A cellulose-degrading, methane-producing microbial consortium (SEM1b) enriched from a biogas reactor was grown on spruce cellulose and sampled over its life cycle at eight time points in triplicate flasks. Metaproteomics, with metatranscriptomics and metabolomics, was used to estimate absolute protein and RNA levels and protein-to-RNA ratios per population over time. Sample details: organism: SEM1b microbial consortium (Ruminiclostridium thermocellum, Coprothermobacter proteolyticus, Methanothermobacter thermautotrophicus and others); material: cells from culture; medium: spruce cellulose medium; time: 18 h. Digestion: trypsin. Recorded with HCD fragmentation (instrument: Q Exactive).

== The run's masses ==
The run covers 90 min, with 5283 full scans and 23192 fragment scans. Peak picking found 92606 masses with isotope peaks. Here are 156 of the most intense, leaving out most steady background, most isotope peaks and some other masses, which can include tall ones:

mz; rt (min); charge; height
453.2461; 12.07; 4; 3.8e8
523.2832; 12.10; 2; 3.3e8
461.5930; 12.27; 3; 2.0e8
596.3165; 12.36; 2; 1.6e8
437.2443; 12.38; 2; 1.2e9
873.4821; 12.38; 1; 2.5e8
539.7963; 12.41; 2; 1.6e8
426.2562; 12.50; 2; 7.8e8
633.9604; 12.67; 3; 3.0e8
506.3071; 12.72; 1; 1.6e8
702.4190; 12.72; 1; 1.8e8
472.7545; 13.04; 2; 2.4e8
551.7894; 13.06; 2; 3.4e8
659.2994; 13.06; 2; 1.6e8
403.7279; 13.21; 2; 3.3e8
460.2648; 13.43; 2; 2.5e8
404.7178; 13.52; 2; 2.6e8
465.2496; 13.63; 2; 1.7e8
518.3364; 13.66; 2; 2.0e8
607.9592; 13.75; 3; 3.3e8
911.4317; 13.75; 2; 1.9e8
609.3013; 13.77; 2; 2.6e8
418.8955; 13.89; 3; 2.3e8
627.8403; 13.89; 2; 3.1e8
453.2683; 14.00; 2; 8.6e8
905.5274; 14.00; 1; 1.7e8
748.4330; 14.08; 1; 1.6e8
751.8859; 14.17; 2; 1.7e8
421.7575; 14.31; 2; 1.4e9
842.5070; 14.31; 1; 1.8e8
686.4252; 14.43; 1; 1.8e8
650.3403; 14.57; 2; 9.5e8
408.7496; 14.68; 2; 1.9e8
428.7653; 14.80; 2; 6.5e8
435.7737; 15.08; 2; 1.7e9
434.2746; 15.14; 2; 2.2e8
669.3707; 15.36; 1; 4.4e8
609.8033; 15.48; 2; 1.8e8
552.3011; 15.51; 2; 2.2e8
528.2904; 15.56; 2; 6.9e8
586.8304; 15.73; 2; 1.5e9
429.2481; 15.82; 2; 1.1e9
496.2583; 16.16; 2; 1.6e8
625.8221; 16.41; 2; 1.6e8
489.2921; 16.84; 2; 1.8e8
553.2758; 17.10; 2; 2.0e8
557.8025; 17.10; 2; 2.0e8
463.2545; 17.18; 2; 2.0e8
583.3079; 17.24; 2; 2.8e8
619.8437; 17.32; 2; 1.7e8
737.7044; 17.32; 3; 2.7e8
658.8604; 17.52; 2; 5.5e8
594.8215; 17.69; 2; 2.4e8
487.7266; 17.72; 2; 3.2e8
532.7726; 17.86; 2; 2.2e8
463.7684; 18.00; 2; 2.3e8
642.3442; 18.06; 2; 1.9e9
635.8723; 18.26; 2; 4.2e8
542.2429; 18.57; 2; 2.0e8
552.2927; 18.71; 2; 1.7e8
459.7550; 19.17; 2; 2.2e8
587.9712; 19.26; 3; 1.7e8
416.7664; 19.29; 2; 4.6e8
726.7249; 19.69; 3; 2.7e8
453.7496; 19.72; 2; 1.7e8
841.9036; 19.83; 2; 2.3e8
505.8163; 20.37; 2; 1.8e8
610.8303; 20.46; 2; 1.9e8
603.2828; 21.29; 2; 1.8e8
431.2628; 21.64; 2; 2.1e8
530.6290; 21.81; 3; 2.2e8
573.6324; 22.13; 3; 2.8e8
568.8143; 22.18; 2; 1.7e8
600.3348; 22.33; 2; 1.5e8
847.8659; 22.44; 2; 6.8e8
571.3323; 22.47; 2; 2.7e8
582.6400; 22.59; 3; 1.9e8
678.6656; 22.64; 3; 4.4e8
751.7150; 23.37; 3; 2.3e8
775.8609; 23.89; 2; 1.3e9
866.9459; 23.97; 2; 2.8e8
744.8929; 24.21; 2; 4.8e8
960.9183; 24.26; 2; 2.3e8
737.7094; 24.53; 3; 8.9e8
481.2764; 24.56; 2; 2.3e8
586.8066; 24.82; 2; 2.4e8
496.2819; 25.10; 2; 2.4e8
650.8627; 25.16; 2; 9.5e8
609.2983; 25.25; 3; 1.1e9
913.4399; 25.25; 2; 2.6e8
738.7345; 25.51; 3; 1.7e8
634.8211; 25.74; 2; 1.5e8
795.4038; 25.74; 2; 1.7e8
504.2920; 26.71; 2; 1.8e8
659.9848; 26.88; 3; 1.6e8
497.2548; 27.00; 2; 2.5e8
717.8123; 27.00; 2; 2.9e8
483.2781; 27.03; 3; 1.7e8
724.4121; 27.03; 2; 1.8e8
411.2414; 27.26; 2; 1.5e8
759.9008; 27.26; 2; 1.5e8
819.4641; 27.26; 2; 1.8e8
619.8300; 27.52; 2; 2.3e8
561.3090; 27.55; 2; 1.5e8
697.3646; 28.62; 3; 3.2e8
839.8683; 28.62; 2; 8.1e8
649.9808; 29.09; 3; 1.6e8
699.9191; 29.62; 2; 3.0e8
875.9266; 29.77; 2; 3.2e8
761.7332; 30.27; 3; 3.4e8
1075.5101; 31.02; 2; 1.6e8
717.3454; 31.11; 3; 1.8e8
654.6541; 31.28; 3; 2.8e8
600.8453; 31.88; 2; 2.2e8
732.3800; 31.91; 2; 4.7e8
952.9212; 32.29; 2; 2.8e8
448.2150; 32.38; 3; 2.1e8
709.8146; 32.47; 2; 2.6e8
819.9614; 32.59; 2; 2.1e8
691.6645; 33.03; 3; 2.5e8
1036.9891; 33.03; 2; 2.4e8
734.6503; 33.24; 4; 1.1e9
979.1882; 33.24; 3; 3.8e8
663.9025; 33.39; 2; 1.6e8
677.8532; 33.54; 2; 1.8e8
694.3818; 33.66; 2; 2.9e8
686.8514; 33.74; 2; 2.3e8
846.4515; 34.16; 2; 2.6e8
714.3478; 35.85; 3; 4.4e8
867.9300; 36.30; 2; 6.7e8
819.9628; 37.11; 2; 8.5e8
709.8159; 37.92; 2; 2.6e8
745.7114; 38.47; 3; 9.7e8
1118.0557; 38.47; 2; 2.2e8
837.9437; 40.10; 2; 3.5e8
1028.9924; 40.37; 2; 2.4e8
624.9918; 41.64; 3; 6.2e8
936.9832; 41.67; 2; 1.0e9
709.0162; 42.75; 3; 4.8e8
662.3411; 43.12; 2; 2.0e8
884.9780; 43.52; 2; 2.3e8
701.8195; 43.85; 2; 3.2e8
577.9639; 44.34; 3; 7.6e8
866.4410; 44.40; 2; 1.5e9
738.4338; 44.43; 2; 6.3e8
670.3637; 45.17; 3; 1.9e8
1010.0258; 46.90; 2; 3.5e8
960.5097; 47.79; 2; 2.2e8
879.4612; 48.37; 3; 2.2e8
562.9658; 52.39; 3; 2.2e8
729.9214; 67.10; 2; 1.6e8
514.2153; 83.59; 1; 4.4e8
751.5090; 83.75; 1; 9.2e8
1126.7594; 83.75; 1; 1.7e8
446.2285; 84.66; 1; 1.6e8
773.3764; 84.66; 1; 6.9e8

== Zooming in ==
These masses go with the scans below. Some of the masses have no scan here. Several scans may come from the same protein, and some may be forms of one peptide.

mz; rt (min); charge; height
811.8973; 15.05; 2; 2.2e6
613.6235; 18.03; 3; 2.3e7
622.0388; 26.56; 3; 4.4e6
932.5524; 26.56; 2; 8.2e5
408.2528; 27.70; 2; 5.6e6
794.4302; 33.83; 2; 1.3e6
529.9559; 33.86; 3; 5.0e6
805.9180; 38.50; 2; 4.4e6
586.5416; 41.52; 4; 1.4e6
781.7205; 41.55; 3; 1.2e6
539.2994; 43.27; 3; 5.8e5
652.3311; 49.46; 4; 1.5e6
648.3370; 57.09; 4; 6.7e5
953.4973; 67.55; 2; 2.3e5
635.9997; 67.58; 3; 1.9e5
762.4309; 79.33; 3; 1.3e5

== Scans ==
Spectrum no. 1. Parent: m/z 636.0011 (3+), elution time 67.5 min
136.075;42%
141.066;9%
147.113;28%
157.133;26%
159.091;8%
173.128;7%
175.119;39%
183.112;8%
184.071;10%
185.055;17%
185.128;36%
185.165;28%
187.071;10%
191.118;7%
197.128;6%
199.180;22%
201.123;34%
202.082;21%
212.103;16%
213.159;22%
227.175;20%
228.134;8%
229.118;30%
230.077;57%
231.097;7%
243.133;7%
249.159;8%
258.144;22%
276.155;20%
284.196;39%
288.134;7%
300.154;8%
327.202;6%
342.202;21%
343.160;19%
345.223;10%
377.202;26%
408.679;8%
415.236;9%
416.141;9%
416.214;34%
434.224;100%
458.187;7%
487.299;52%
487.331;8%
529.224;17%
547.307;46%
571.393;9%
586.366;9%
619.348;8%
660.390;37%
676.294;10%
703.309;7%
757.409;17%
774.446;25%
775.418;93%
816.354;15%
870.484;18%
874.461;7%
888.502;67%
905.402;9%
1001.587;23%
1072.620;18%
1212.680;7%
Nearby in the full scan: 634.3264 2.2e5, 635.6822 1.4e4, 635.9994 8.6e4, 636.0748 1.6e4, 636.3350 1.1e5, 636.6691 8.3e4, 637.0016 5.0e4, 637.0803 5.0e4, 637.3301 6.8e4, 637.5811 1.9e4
Assigned peaks: y_1 (147.113), y_2 (276.155), y_3 (377.202), y_4 (434.224), y_5 (547.307), y_6 (660.390), y_7 (775.418), y_8 (888.502), y_9 (1001.587), y_10 (1072.620), b_2 (230.077), b_3 (343.160), b_4 (458.187), b_5 (529.224), b_6 (676.294), b_9 (905.402), y_2-H2O (258.144), y_4-H2O (416.214), y_7-H2O (757.409), y_8-H2O (870.484), y_12-H2O (1212.680), b_8-H2O (816.354), a_2 (202.082), int AL-CO (157.133), int AL (185.128), int DA (187.071), int LL-CO (199.180), int DI-CO (201.123), int LL (227.175), int DI (229.118), int TE (231.097), int LLG (284.196), int IDA (300.154), int LLD (342.202)
Peptide: NDIDAFGTALLDLLGTEK
How sure: 0.99
Not ruled out: none in contention

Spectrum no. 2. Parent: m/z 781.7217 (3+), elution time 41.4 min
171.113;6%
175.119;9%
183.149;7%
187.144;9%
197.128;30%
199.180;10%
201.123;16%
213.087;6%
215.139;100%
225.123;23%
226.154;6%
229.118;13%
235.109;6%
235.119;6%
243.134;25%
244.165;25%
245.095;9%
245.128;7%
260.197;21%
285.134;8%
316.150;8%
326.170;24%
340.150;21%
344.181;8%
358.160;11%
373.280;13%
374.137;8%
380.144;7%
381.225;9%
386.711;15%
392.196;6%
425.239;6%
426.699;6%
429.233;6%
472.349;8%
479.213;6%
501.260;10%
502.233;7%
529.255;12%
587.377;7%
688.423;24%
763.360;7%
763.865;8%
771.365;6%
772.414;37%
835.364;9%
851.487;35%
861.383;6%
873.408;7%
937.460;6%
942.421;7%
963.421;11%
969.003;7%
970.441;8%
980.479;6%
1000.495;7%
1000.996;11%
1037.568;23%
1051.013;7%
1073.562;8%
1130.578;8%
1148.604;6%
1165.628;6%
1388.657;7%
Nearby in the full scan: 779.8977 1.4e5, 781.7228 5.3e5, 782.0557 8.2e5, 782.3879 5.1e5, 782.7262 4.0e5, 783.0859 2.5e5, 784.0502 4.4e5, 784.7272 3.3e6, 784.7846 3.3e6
Assigned peaks: y_2 (244.165), y_3 (381.225), y_6 (772.414), y_6^2+ (386.711), y_9 (1073.562), y_10 (1130.578), y_12 (1388.657), y_13^2+ (763.360), y_18^2+ (1051.013), b_2 (243.134), b_3 (358.160), y_2-H2O (226.154), b_2-H2O (225.123), b_3-H2O (340.150), a_2 (215.139), int FPF (392.196), int PFFH (529.255), y_13^2+ isotope (763.865)
Peptide: ELDLFSIHEEGPGFPFFHPK
How sure: 0.90
Not ruled out: none in contention

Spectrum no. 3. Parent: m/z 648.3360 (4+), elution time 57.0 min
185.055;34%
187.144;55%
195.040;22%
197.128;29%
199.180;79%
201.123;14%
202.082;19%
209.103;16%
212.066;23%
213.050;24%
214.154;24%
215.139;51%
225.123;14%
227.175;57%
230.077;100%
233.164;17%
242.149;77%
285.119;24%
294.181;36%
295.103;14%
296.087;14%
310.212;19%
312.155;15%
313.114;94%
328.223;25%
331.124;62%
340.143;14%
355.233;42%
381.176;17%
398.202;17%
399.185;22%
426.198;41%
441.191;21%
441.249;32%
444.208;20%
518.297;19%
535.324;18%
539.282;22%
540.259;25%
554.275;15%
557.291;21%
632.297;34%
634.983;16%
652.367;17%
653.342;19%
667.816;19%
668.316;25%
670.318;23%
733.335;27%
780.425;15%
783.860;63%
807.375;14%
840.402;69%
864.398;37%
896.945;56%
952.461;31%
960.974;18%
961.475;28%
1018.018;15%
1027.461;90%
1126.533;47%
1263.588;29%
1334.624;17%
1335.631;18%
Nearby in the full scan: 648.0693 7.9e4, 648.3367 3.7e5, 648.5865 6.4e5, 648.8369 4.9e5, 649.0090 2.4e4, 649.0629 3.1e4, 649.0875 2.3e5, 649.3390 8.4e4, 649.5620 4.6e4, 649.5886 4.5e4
Assigned peaks: y_2 (294.181), y_3 (441.249), y_5 (670.318), y_6 (807.375), y_7 (864.398), y_8 (1027.461), y_9 (1126.533), y_10 (1263.588), y_10^2+ (632.297), y_11 (1334.624), y_11^2+ (667.816), y_12^2+ (733.335), y_13^2+ (783.860), y_14^2+ (840.402), y_15^2+ (896.945), y_16^2+ (960.974), b_2 (230.077), b_3 (331.124), b_4 (444.208), b_5 (557.291), b_18^2+ (1018.018), y_16-NH3^2+ (952.461), b_2-H2O (212.066), b_2-NH3 (213.050), b_3-H2O (313.114), b_4-H2O (426.198), b_5-H2O (539.282), b_6-H2O (652.367), b_7-H2O (780.425), a_2 (202.082), int TL-CO (187.144), int TL-H2O (197.128), int LL-CO (199.180), int AH (209.103), int LQ-CO (214.154), int TL (215.139), int LL (227.175), int LQ (242.149), int TLL-H2O (310.212), int TLL (328.223), int MAH (340.143), int LLQ (355.233), int TMAH (441.191), y_11^2+ isotope (668.316), y_16^2+ isotope (961.475), y_11 isotope (1335.631)
Peptide: DNTLLLQILTMAHVYGHNDFFK
How sure: 0.99
Not ruled out: none in contention

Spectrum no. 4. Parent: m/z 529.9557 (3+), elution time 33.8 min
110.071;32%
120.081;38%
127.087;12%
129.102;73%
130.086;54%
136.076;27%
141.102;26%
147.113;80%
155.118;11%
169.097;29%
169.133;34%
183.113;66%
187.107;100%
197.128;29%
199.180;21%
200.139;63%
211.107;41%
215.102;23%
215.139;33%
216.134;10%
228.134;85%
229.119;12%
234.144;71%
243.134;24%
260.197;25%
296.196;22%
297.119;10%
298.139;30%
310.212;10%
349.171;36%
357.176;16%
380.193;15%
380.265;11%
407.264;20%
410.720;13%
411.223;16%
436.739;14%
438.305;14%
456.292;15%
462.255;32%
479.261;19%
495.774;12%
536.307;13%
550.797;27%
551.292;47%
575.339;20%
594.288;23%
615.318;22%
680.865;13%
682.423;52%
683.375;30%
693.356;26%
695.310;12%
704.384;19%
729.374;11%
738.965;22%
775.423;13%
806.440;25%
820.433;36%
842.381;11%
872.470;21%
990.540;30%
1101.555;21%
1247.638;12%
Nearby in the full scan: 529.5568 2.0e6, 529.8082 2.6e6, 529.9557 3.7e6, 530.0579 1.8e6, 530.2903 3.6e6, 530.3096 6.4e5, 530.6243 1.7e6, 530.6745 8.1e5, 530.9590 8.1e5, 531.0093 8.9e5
Assigned peaks: y_1 (147.113), y_2 (260.197), y_3 (407.264), y_4 (536.307), y_5 (683.375), y_6 (820.433), y_6^2+ (410.720), y_8 (990.540), y_8^2+ (495.774), y_10 (1247.638), y_11^2+ (680.865), b_2 (228.134), y_1-H2O (129.102), y_1-NH3 (130.086), y_9-H2O^2+ (550.797), y_9-NH3^2+ (551.292), y_10-H2O^2+ (615.318), y_12-NH3^2+ (729.374), b_2-NH3 (211.107), a_2 (200.139), int NLE (357.176), immonium H (110.071), immonium F (120.081)
Peptide: LNLEQGLHFEFLK
How sure: 0.99
Not ruled out: none in contention
Likely interfering peptide: DVIEHVIKPVIPAELLDSK, charge 4, m/z 529.56; its peaks: b_2 (215.102), y_2 (234.144), y_3 (349.171), y_4 (462.255), y_5 (575.339), b_5 (594.288), b_6 (693.356), y_6 (704.384), y_7 (775.423), b_7 (806.440), y_8 (872.470)

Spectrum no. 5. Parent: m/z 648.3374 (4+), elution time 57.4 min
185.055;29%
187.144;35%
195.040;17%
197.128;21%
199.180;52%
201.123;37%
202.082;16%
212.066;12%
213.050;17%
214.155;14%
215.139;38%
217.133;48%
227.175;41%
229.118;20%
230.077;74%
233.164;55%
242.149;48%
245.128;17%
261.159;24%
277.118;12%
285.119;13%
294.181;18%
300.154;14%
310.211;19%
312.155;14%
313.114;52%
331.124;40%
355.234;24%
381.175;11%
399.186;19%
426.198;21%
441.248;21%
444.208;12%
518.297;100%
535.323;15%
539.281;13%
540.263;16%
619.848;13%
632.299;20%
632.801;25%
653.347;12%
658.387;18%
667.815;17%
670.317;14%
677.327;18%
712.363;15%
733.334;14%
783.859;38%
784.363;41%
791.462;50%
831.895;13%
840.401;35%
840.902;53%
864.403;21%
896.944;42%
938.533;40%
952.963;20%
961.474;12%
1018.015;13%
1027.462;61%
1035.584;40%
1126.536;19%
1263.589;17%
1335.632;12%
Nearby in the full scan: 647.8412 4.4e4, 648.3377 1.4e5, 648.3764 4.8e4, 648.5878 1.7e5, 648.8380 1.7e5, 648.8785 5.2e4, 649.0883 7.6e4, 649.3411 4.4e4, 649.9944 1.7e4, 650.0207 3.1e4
Same precursor as scan 3 and at about the same time. Shared peaks include scan 3's y_9, y_10, y_10^2+, y_11^2+, y_12^2+, y_13^2+, y_14^2+ and y_15^2+.
Assigned peaks: y_2 (294.181), y_3 (441.248), y_5 (670.317), y_7 (864.403), y_8 (1027.462), y_9 (1126.536), y_10 (1263.589), y_10^2+ (632.299), y_11^2+ (667.815), y_12^2+ (733.334), y_13^2+ (783.859), y_14^2+ (840.401), y_15^2+ (896.944), b_2 (230.077), b_3 (331.124), b_4 (444.208), b_18^2+ (1018.015), y_14-NH3^2+ (831.895), b_2-H2O (212.066), b_2-NH3 (213.050), b_3-H2O (313.114), b_4-H2O (426.198), b_5-H2O (539.281), b_5-NH3 (540.263), b_6-NH3 (653.347), a_2 (202.082), int LLQ (355.234), y_10^2+ isotope (632.801), y_13^2+ isotope (784.363), y_14^2+ isotope (840.902)
Peptide: DNTLLLQILTMAHVYGHNDFFK
How sure: 0.90
Not ruled out: none in contention

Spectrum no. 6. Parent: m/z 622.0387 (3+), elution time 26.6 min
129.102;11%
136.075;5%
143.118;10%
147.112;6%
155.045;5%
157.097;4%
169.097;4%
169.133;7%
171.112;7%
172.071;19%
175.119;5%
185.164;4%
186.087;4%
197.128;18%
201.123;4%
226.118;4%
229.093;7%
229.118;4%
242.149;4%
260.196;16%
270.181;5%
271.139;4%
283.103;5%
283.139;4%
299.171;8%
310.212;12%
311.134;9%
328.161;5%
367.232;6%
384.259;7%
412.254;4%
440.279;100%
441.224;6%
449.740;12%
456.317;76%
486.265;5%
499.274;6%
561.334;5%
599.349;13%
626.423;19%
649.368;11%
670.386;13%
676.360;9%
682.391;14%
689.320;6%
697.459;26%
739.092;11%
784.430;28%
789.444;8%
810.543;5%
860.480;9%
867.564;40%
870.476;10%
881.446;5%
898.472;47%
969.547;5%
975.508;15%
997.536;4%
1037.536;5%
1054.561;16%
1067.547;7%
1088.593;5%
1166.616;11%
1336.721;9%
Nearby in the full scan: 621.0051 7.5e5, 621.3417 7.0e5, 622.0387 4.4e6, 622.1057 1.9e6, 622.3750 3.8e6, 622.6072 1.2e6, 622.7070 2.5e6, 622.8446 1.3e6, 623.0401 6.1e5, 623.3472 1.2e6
Assigned peaks: y_1 (147.112), y_2 (260.196), y_4 (456.317), y_6 (626.423), y_7 (697.459), y_8 (810.543), y_9 (867.564), b_4 (486.265), b_5 (599.349), b_6 (670.386), b_7 (784.430), b_8 (898.472), b_8^2+ (449.740), b_9 (997.536), b_9^2+ (499.274), b_10 (1054.561), y_1-H2O (129.102), y_16-NH3^2+ (789.444), b_8-NH3 (881.446), b_8-NH3^2+ (441.224), b_10-NH3 (1037.536), a_8 (870.476), a_9 (969.547), int GL-CO (143.118), int VG (157.097), int PV-CO (169.133), int GL (171.112), int AN (186.087), int PV (197.128), int NN (229.093), int GLA (242.149), int VGL (270.181), int NVG (271.139), int IAN (299.171), int IPV (310.212), int NNV (328.161), int GIPV (367.232)
Peptide: IRDTIANNVGLAGIPVIK
How sure: 0.99
Not ruled out: none in contention

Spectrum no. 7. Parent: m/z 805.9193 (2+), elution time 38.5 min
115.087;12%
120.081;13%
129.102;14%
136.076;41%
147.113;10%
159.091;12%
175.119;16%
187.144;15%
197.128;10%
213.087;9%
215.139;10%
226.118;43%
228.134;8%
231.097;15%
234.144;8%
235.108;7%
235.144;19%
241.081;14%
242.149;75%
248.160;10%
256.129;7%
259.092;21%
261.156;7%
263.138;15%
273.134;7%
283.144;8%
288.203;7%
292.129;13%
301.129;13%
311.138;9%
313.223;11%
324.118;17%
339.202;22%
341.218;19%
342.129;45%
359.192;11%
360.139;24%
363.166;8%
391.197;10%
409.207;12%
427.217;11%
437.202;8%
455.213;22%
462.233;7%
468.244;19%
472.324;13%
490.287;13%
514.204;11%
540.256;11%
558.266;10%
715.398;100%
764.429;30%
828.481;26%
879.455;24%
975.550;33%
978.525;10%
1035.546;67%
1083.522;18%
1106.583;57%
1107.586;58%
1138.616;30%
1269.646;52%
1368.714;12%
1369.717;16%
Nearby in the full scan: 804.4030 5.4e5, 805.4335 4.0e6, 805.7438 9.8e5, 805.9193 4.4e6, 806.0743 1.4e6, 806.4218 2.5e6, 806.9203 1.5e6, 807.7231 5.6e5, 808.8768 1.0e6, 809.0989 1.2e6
Assigned peaks: y_1 (147.113), y_2 (248.160), y_4 (490.287), y_6 (715.398), y_7 (828.481), y_8 (975.550), y_9 (1138.616), b_2 (259.092), b_3 (360.139), y_1-H2O (129.102), y_3-H2O (359.192), b_2-H2O (241.081), b_3-H2O (342.129), b_4-H2O (455.213), a_2 (231.097), int LPQ (339.202), int PQIE (468.244), immonium F (120.081), immonium Y (136.076)
Peptide: EETLYFLPQIETK
How sure: 0.99
Not ruled out: none in contention
Likely interfering peptide: GAIVYAGVDYEAILR, charge 2, m/z 805.43; its peaks: y_1 (175.119), b_3 (242.149), y_2 (288.203), b_4 (341.218), y_4 (472.324), y_6 (764.429), y_7 (879.455), y_8 (978.525), y_9 (1035.546), y_10 (1106.583), y_11 (1269.646), y_12 (1368.714)

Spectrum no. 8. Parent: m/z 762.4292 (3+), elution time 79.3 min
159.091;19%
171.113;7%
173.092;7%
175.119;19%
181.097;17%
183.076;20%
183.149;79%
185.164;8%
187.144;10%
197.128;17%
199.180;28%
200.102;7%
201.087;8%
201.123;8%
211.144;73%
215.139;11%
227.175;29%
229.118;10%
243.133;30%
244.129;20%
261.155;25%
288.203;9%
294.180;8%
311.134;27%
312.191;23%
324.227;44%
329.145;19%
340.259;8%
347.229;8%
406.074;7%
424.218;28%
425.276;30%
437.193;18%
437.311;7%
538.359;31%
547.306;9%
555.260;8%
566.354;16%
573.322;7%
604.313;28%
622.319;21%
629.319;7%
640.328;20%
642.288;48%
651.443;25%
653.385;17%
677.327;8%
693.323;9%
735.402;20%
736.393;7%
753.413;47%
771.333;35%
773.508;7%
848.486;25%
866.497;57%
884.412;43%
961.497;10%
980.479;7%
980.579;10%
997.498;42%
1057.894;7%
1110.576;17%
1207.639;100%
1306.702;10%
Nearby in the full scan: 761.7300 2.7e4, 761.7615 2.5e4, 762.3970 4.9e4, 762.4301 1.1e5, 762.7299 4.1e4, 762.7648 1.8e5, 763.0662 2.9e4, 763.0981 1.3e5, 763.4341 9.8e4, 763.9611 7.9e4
Assigned peaks: y_2 (261.155), y_3 (424.218), y_4 (555.260), y_5 (642.288), y_6 (771.333), y_7 (884.412), y_8 (997.498), y_9 (1110.576), y_10 (1207.639), y_11 (1306.702), b_2 (201.087), b_3 (329.145), b_6 (640.328), b_7 (753.413), b_8 (866.497), y_2-NH3 (244.129), y_8-NH3 (980.479), b_2-H2O (183.076), b_3-H2O (311.134), b_6-H2O (622.319), b_7-H2O (735.402), b_7-NH3 (736.393), b_8-H2O (848.486), a_2 (173.092), int PL-CO (183.149), int TI-CO (187.144), int VP (197.128), int IL-CO (199.180), int AQ (200.102), int PL (211.144), int TI (215.139), int IL (227.175), int LE (243.133), int PTI-H2O (294.180), int PTI (312.191), int PLI (324.227), int ILI (340.259), int PTIL (425.276), int PLIL (437.311), int PTILI (538.359), int PLILE (566.354), int PTILIL (651.443), int PLILES (653.385)
Peptide: EAQPTILILVPLILESMYNK
How sure: 0.99
Not ruled out: none in contention

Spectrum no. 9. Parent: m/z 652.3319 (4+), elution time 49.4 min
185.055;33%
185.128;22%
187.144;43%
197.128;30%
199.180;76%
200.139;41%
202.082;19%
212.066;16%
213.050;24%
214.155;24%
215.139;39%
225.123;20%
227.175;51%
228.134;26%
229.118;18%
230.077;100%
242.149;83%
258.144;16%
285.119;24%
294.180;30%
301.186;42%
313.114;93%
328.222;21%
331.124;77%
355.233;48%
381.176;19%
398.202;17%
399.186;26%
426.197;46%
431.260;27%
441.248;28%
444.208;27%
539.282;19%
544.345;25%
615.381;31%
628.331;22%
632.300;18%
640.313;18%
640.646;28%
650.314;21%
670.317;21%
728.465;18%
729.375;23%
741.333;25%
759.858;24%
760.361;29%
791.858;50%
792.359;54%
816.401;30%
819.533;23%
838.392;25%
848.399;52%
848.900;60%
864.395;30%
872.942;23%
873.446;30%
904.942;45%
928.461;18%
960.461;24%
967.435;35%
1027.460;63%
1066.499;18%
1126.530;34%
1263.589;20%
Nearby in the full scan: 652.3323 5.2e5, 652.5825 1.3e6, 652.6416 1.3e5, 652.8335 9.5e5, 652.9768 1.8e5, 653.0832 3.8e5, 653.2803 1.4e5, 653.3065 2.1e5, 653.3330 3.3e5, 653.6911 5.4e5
Against scan 5, the neutral mass is about 15.98 Da heavier. Recurring here: that scan's y_2, y_3, y_5, y_7, y_8, y_9, y_10 and y_10^2+. Shifted by that mass, divided by the ion's charge: scan 5's y_12^2+ to 741.333, y_13^2+ to 791.858, y_14^2+ to 848.399, y_15^2+ to 904.942.
Assigned peaks: y_2 (294.180), y_3 (441.248), y_5 (670.317), y_7 (864.395), y_8 (1027.460), y_9 (1126.530), y_10 (1263.589), y_10^2+ (632.300), y_12^2+ (741.333), y_13^2+ (791.858), y_14^2+ (848.399), y_15^2+ (904.942), b_2 (230.077), b_3 (331.124), b_4 (444.208), y_13-CH4SO^2+ (759.858), y_14-CH4SO^2+ (816.401), y_15-CH4SO^2+ (872.942), y_16-NH3^2+ (960.461), b_2-H2O (212.066), b_2-NH3 (213.050), b_3-H2O (313.114), b_4-H2O (426.197), b_5-H2O (539.282), a_2 (202.082), int TLL (328.222), int LLQ (355.233), y_13-CH4SO^2+ isotope (760.361), y_13^2+ isotope (792.359), y_14^2+ isotope (848.900), y_15-CH4SO^2+ isotope (873.446)
Peptide: DNTLLLQILTM[Oxidation]AHVYGHNDFFK
How sure: 0.99
Not ruled out: none in contention
Likely interfering peptide: NIDTAIMMVEDLNDYAK, charge 3, m/z 652.64; its peaks: b_2 (228.134), b_6 (628.331), y_7 (838.392), y_8 (967.435), y_9 (1066.499)

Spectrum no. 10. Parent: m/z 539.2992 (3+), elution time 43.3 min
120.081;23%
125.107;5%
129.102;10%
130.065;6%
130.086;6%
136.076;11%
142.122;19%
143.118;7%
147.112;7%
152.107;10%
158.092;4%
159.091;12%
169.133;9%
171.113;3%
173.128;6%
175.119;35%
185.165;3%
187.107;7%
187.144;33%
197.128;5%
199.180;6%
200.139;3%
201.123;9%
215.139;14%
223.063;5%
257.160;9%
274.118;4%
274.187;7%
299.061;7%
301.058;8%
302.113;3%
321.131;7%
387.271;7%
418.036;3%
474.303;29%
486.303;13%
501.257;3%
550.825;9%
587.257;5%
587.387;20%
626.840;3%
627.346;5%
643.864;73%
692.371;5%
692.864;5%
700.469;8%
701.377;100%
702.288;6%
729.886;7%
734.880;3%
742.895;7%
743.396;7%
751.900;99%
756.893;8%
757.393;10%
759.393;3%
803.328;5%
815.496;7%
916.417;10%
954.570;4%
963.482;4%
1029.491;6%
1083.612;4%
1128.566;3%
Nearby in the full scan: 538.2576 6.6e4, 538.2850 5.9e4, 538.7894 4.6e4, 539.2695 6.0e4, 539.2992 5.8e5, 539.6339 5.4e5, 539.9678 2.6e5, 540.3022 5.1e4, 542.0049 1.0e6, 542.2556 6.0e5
Assigned peaks: y_1 (175.119), y_2 (274.187), y_3 (387.271), y_4 (474.303), y_5 (587.387), y_6 (700.469), y_7 (815.496), y_8^2+ (486.303), y_9^2+ (550.825), y_10^2+ (643.864), y_11^2+ (701.377), y_12^2+ (751.900), b_2 (215.139), b_7 (916.417), b_8 (1029.491), y_1-NH3 (158.092), y_2-NH3 (257.160), y_8-NH3 (954.570), y_9-NH3 (1083.612), y_11-H2O^2+ (692.371), y_11-NH3^2+ (692.864), y_12-H2O^2+ (742.895), b_2-H2O (197.128), a_2 (187.144), int LS-CO (173.128), int LS (201.123), int DW-CO (274.118), int DW (302.113), int DWER (587.257), immonium W (159.091), y_12-H2O^2+ isotope (743.396)
Peptide: LTDWERDILSIVR
How sure: 0.99
Not ruled out: none in contention

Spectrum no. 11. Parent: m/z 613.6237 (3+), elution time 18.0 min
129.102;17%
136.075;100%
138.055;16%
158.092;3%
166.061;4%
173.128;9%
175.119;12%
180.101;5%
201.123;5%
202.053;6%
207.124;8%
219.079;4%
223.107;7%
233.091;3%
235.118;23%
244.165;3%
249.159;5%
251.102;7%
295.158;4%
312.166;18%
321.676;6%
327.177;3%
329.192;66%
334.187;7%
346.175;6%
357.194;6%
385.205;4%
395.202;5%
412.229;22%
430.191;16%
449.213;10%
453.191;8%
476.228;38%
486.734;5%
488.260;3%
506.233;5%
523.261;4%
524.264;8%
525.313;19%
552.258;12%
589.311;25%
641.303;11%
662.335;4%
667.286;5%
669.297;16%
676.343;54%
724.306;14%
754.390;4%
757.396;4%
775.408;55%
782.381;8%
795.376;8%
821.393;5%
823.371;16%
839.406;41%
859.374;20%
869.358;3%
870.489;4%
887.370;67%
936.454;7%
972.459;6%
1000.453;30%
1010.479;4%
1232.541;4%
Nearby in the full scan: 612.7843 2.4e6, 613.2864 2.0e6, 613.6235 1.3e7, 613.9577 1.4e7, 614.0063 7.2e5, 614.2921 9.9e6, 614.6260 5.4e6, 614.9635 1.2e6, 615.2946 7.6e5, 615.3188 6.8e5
Assigned peaks: no assignments
Peptide: unidentified

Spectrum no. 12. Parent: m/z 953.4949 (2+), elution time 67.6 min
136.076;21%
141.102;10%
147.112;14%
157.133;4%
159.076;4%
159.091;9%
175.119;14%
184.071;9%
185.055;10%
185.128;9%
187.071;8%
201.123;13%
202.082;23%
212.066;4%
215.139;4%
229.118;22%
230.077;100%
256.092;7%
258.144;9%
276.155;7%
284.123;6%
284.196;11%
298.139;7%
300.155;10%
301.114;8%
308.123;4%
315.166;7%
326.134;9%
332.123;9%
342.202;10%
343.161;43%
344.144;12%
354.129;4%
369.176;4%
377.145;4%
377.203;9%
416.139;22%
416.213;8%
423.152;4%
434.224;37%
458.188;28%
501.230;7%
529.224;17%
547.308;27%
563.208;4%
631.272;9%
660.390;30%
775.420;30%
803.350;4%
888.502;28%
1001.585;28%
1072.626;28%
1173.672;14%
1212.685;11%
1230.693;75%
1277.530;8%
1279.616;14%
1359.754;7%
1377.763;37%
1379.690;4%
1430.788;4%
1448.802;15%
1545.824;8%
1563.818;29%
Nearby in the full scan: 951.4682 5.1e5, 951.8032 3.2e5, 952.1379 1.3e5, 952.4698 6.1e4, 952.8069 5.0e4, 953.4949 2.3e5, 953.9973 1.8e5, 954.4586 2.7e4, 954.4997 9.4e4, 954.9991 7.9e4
Same neutral mass as scan 1, in a different charge state and at about the same time. Shared peaks include that scan's y_3, y_4, y_5, y_6, y_7, y_8, y_9 and y_10.
Assigned peaks: y_1 (147.112), y_2 (276.155), y_3 (377.203), y_4 (434.224), y_5 (547.308), y_6 (660.390), y_7 (775.420), y_8 (888.502), y_9 (1001.585), y_10 (1072.626), y_11 (1173.672), y_12 (1230.693), y_13 (1377.763), y_14 (1448.802), y_15 (1563.818), b_2 (230.077), b_3 (343.161), b_4 (458.188), b_5 (529.224), y_2-H2O (258.144), y_4-H2O (416.213), y_12-H2O (1212.685), y_13-H2O (1359.754), y_14-H2O (1430.788), y_15-H2O (1545.824), b_2-H2O (212.066), b_3-NH3 (326.134), a_2 (202.082), a_3 (315.166), a_5 (501.230), int AL-CO (157.133), int GT (159.076), int AL (185.128), int DA (187.071), int DI-CO (201.123), int DI (229.118), int LLG (284.196), int IDA (300.155), int LLD (342.202), int DID (344.144)
Peptide: NDIDAFGTALLDLLGTEK
How sure: 0.99
Not ruled out: none in contention

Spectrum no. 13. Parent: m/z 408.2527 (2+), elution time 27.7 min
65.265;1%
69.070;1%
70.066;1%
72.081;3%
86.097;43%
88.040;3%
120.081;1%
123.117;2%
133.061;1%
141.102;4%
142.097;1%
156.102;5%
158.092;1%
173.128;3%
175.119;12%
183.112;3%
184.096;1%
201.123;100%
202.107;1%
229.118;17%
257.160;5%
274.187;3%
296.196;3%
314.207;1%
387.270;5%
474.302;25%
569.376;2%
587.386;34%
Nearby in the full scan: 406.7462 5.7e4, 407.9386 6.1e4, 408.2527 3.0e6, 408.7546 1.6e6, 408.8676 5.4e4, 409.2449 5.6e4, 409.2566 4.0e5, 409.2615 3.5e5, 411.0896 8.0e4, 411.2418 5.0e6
Relative to scan 10, the neutral mass is about 800.38 Da lighter. Shared peaks include that scan's y_1, y_2, y_3, y_4 and y_5.
Assigned peaks: y_1 (175.119), y_2 (274.187), y_3 (387.270), y_4 (474.302), y_5 (587.386), b_2 (229.118), y_1-NH3 (158.092), y_2-NH3 (257.160), y_5-H2O (569.376), a_1 (88.040), a_2 (201.123), a_3 (314.207), immonium V (72.081), immonium L/I (86.097)
Peptide: DILSIVR
How sure: 0.98
Not ruled out: none in contention

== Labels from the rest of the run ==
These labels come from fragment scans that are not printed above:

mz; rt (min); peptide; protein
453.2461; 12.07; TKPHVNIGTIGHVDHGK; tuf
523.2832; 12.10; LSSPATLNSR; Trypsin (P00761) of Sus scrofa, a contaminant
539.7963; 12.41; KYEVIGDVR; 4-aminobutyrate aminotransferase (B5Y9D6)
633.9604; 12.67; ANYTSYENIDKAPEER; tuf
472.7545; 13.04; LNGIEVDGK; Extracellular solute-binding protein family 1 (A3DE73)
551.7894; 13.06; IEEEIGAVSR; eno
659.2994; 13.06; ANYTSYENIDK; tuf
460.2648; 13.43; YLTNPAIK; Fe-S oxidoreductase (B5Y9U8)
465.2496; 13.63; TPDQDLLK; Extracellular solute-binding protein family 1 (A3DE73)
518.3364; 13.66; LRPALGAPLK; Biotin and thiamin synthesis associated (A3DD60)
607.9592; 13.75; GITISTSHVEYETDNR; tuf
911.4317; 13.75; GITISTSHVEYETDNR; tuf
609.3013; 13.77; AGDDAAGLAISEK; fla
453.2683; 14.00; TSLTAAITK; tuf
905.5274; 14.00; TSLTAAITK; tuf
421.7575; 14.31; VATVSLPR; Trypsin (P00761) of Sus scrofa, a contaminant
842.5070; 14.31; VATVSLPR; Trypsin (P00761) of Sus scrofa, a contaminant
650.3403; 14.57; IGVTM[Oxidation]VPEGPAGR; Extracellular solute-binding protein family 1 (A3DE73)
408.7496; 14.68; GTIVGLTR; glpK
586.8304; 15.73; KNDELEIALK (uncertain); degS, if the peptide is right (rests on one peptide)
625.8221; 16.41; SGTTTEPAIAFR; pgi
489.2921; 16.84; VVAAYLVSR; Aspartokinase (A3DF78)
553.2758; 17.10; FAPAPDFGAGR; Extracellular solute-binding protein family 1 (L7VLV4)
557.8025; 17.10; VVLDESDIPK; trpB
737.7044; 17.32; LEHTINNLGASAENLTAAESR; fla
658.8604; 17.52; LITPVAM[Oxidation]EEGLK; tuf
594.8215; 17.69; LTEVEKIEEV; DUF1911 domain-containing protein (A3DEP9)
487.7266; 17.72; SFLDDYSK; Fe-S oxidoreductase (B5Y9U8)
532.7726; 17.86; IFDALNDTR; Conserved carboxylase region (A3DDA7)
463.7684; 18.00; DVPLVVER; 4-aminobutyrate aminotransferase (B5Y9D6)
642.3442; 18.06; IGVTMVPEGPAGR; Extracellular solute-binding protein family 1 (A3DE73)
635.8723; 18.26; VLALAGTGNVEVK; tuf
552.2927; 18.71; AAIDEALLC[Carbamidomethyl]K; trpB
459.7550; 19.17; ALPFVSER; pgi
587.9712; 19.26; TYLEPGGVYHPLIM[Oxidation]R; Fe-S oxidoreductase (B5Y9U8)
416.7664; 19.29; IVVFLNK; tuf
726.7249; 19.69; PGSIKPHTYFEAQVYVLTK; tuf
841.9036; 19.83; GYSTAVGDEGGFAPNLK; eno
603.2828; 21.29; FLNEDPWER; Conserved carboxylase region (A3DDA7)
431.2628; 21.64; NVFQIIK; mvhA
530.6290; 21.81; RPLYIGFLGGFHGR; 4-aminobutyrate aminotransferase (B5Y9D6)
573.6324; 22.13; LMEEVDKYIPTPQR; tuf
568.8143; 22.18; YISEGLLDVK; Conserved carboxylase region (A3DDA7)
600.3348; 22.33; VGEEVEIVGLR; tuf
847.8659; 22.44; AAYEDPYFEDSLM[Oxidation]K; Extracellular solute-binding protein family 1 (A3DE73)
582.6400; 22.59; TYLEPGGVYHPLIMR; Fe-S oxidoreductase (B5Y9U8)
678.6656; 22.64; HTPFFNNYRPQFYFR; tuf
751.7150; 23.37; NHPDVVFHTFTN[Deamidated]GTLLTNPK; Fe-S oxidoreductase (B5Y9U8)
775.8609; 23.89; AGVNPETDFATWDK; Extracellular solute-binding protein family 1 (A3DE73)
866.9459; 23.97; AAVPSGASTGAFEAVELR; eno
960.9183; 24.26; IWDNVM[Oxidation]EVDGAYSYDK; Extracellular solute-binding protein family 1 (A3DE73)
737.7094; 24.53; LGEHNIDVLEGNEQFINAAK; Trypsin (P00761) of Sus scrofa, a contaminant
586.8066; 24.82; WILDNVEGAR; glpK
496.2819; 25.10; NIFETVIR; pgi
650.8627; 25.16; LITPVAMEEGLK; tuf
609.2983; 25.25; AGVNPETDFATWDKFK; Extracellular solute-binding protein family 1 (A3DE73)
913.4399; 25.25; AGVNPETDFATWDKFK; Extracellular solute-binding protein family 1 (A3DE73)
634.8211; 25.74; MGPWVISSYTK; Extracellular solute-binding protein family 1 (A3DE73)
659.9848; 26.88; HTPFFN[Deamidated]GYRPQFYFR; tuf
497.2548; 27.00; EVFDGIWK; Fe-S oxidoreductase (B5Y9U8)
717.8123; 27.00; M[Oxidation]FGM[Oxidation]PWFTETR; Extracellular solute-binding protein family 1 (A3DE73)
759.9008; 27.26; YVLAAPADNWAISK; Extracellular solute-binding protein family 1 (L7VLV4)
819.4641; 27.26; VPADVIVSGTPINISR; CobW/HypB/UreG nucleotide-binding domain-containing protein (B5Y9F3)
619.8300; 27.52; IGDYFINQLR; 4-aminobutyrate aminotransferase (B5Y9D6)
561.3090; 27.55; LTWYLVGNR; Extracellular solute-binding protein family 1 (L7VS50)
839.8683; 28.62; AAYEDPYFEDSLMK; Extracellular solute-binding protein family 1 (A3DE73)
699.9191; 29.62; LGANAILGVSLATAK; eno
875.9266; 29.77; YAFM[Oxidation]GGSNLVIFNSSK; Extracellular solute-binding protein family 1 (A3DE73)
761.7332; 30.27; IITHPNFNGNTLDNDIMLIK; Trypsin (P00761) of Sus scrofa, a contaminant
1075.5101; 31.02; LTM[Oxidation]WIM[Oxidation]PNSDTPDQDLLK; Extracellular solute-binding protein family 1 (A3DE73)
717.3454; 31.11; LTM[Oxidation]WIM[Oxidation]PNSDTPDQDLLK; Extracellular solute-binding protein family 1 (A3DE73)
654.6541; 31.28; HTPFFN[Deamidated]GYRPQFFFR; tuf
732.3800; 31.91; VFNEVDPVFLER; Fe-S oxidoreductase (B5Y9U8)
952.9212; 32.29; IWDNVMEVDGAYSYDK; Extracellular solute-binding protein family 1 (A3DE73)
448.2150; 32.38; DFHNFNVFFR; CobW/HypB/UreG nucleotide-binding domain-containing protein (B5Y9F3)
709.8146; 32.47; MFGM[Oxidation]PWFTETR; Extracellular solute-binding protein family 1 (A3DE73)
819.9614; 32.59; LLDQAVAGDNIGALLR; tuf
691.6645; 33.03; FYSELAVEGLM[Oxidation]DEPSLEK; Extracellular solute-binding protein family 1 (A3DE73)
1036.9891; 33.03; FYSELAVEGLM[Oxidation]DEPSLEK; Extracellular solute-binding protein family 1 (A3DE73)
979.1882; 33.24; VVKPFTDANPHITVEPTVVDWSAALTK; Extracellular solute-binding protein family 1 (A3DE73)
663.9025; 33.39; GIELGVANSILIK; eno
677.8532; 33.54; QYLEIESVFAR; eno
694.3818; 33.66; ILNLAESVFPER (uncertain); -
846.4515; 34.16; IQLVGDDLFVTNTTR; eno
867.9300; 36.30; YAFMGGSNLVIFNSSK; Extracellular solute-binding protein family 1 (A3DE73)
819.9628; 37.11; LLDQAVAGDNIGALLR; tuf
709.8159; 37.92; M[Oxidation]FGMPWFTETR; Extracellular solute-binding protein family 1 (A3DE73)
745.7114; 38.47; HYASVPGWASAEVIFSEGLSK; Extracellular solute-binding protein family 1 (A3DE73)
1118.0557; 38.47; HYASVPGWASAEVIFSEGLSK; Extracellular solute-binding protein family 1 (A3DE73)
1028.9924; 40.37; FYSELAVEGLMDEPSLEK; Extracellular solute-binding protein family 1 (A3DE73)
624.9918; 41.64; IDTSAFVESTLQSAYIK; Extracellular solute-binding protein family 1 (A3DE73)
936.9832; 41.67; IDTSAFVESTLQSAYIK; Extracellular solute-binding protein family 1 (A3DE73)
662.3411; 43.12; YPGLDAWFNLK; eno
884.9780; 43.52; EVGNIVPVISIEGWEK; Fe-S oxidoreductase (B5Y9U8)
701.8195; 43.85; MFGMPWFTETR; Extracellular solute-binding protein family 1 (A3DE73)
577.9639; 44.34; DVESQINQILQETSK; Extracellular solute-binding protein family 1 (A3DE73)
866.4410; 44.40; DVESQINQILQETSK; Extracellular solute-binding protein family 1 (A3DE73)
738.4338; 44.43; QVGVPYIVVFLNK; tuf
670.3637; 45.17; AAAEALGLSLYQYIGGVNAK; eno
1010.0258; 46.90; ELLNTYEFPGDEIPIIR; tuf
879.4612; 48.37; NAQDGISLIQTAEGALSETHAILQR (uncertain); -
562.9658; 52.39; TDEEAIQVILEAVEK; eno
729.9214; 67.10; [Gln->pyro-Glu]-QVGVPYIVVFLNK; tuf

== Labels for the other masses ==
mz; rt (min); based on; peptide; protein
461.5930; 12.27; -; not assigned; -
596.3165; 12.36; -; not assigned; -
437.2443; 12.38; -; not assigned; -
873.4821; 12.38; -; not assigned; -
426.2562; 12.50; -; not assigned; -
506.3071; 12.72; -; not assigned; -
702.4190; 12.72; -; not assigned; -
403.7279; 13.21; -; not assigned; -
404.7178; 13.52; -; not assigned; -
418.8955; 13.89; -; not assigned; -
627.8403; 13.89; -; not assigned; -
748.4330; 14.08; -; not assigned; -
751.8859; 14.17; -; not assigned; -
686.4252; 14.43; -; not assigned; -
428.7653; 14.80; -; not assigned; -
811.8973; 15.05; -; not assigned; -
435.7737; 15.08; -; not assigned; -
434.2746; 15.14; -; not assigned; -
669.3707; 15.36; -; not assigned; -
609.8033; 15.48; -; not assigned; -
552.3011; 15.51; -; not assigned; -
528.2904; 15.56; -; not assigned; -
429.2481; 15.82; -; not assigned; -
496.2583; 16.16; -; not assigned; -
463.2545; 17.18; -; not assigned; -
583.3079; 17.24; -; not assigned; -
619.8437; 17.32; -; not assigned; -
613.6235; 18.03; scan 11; not assigned; -
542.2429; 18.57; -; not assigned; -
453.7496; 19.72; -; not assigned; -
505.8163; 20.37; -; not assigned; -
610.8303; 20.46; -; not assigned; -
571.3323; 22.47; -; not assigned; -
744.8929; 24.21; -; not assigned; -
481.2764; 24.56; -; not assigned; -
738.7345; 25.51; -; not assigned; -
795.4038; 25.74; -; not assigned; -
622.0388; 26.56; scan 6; IRDTIANNVGLAGIPVIK; SpoVR family protein (A3DEQ6)
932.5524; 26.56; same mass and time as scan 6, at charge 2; IRDTIANNVGLAGIPVIK; SpoVR family protein (A3DEQ6)
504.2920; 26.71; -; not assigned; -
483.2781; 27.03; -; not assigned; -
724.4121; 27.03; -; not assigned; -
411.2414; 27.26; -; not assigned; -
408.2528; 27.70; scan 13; DILSIVR; SpoVR family protein (A3DEQ6)
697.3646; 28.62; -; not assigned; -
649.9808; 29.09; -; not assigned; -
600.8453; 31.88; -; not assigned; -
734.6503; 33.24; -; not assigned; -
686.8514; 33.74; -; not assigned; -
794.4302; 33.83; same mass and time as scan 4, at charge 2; LNLEQGLHFEFLK; SpoVR family protein (A3DEQ6)
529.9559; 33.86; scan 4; LNLEQGLHFEFLK; SpoVR family protein (A3DEQ6)
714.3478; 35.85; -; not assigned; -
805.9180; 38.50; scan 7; EETLYFLPQIETK; SpoVR family protein (A3DEQ6)
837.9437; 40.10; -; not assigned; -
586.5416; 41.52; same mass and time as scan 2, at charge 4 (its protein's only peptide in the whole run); ELDLFSIHEEGPGFPFFHPK; thrS (rests on one peptide)
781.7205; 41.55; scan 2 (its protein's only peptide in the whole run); ELDLFSIHEEGPGFPFFHPK; thrS (rests on one peptide)
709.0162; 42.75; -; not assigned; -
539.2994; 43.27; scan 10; LTDWERDILSIVR; SpoVR family protein (A3DEQ6)
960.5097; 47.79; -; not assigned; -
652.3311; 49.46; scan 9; DNTLLLQILTM[Oxidation]AHVYGHNDFFK; SpoVR family protein (A3DEQ6)
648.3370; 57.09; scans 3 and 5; DNTLLLQILTMAHVYGHNDFFK; SpoVR family protein (A3DEQ6)
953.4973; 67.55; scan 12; NDIDAFGTALLDLLGTEK; AMP-dependent synthetase and ligase (A3DET5)
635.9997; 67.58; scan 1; NDIDAFGTALLDLLGTEK; AMP-dependent synthetase and ligase (A3DET5)
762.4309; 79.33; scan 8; EAQPTILILVPLILESMYNK; AMP-dependent synthetase and ligase (A3DET5)
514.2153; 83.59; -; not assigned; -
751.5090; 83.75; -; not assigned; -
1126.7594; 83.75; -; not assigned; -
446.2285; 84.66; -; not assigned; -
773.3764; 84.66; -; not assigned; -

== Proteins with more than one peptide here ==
- Scans 1, 8 and 12: 2 peptides of AMP-dependent synthetase and ligase (Cthe_1232, A3DET5, Acetivibrio thermocellus). These scans cover residues 51-68 and 269-288 of its 576 residues.
- Scans 3, 4, 5, 6, 7, 9, 10 and 13: 6 peptides of SpoVR family protein (Cthe_1203, A3DEQ6, Acetivibrio thermocellus). These scans cover residues 94-115, 234-259, 277-289 and 377-394 of its 462 residues.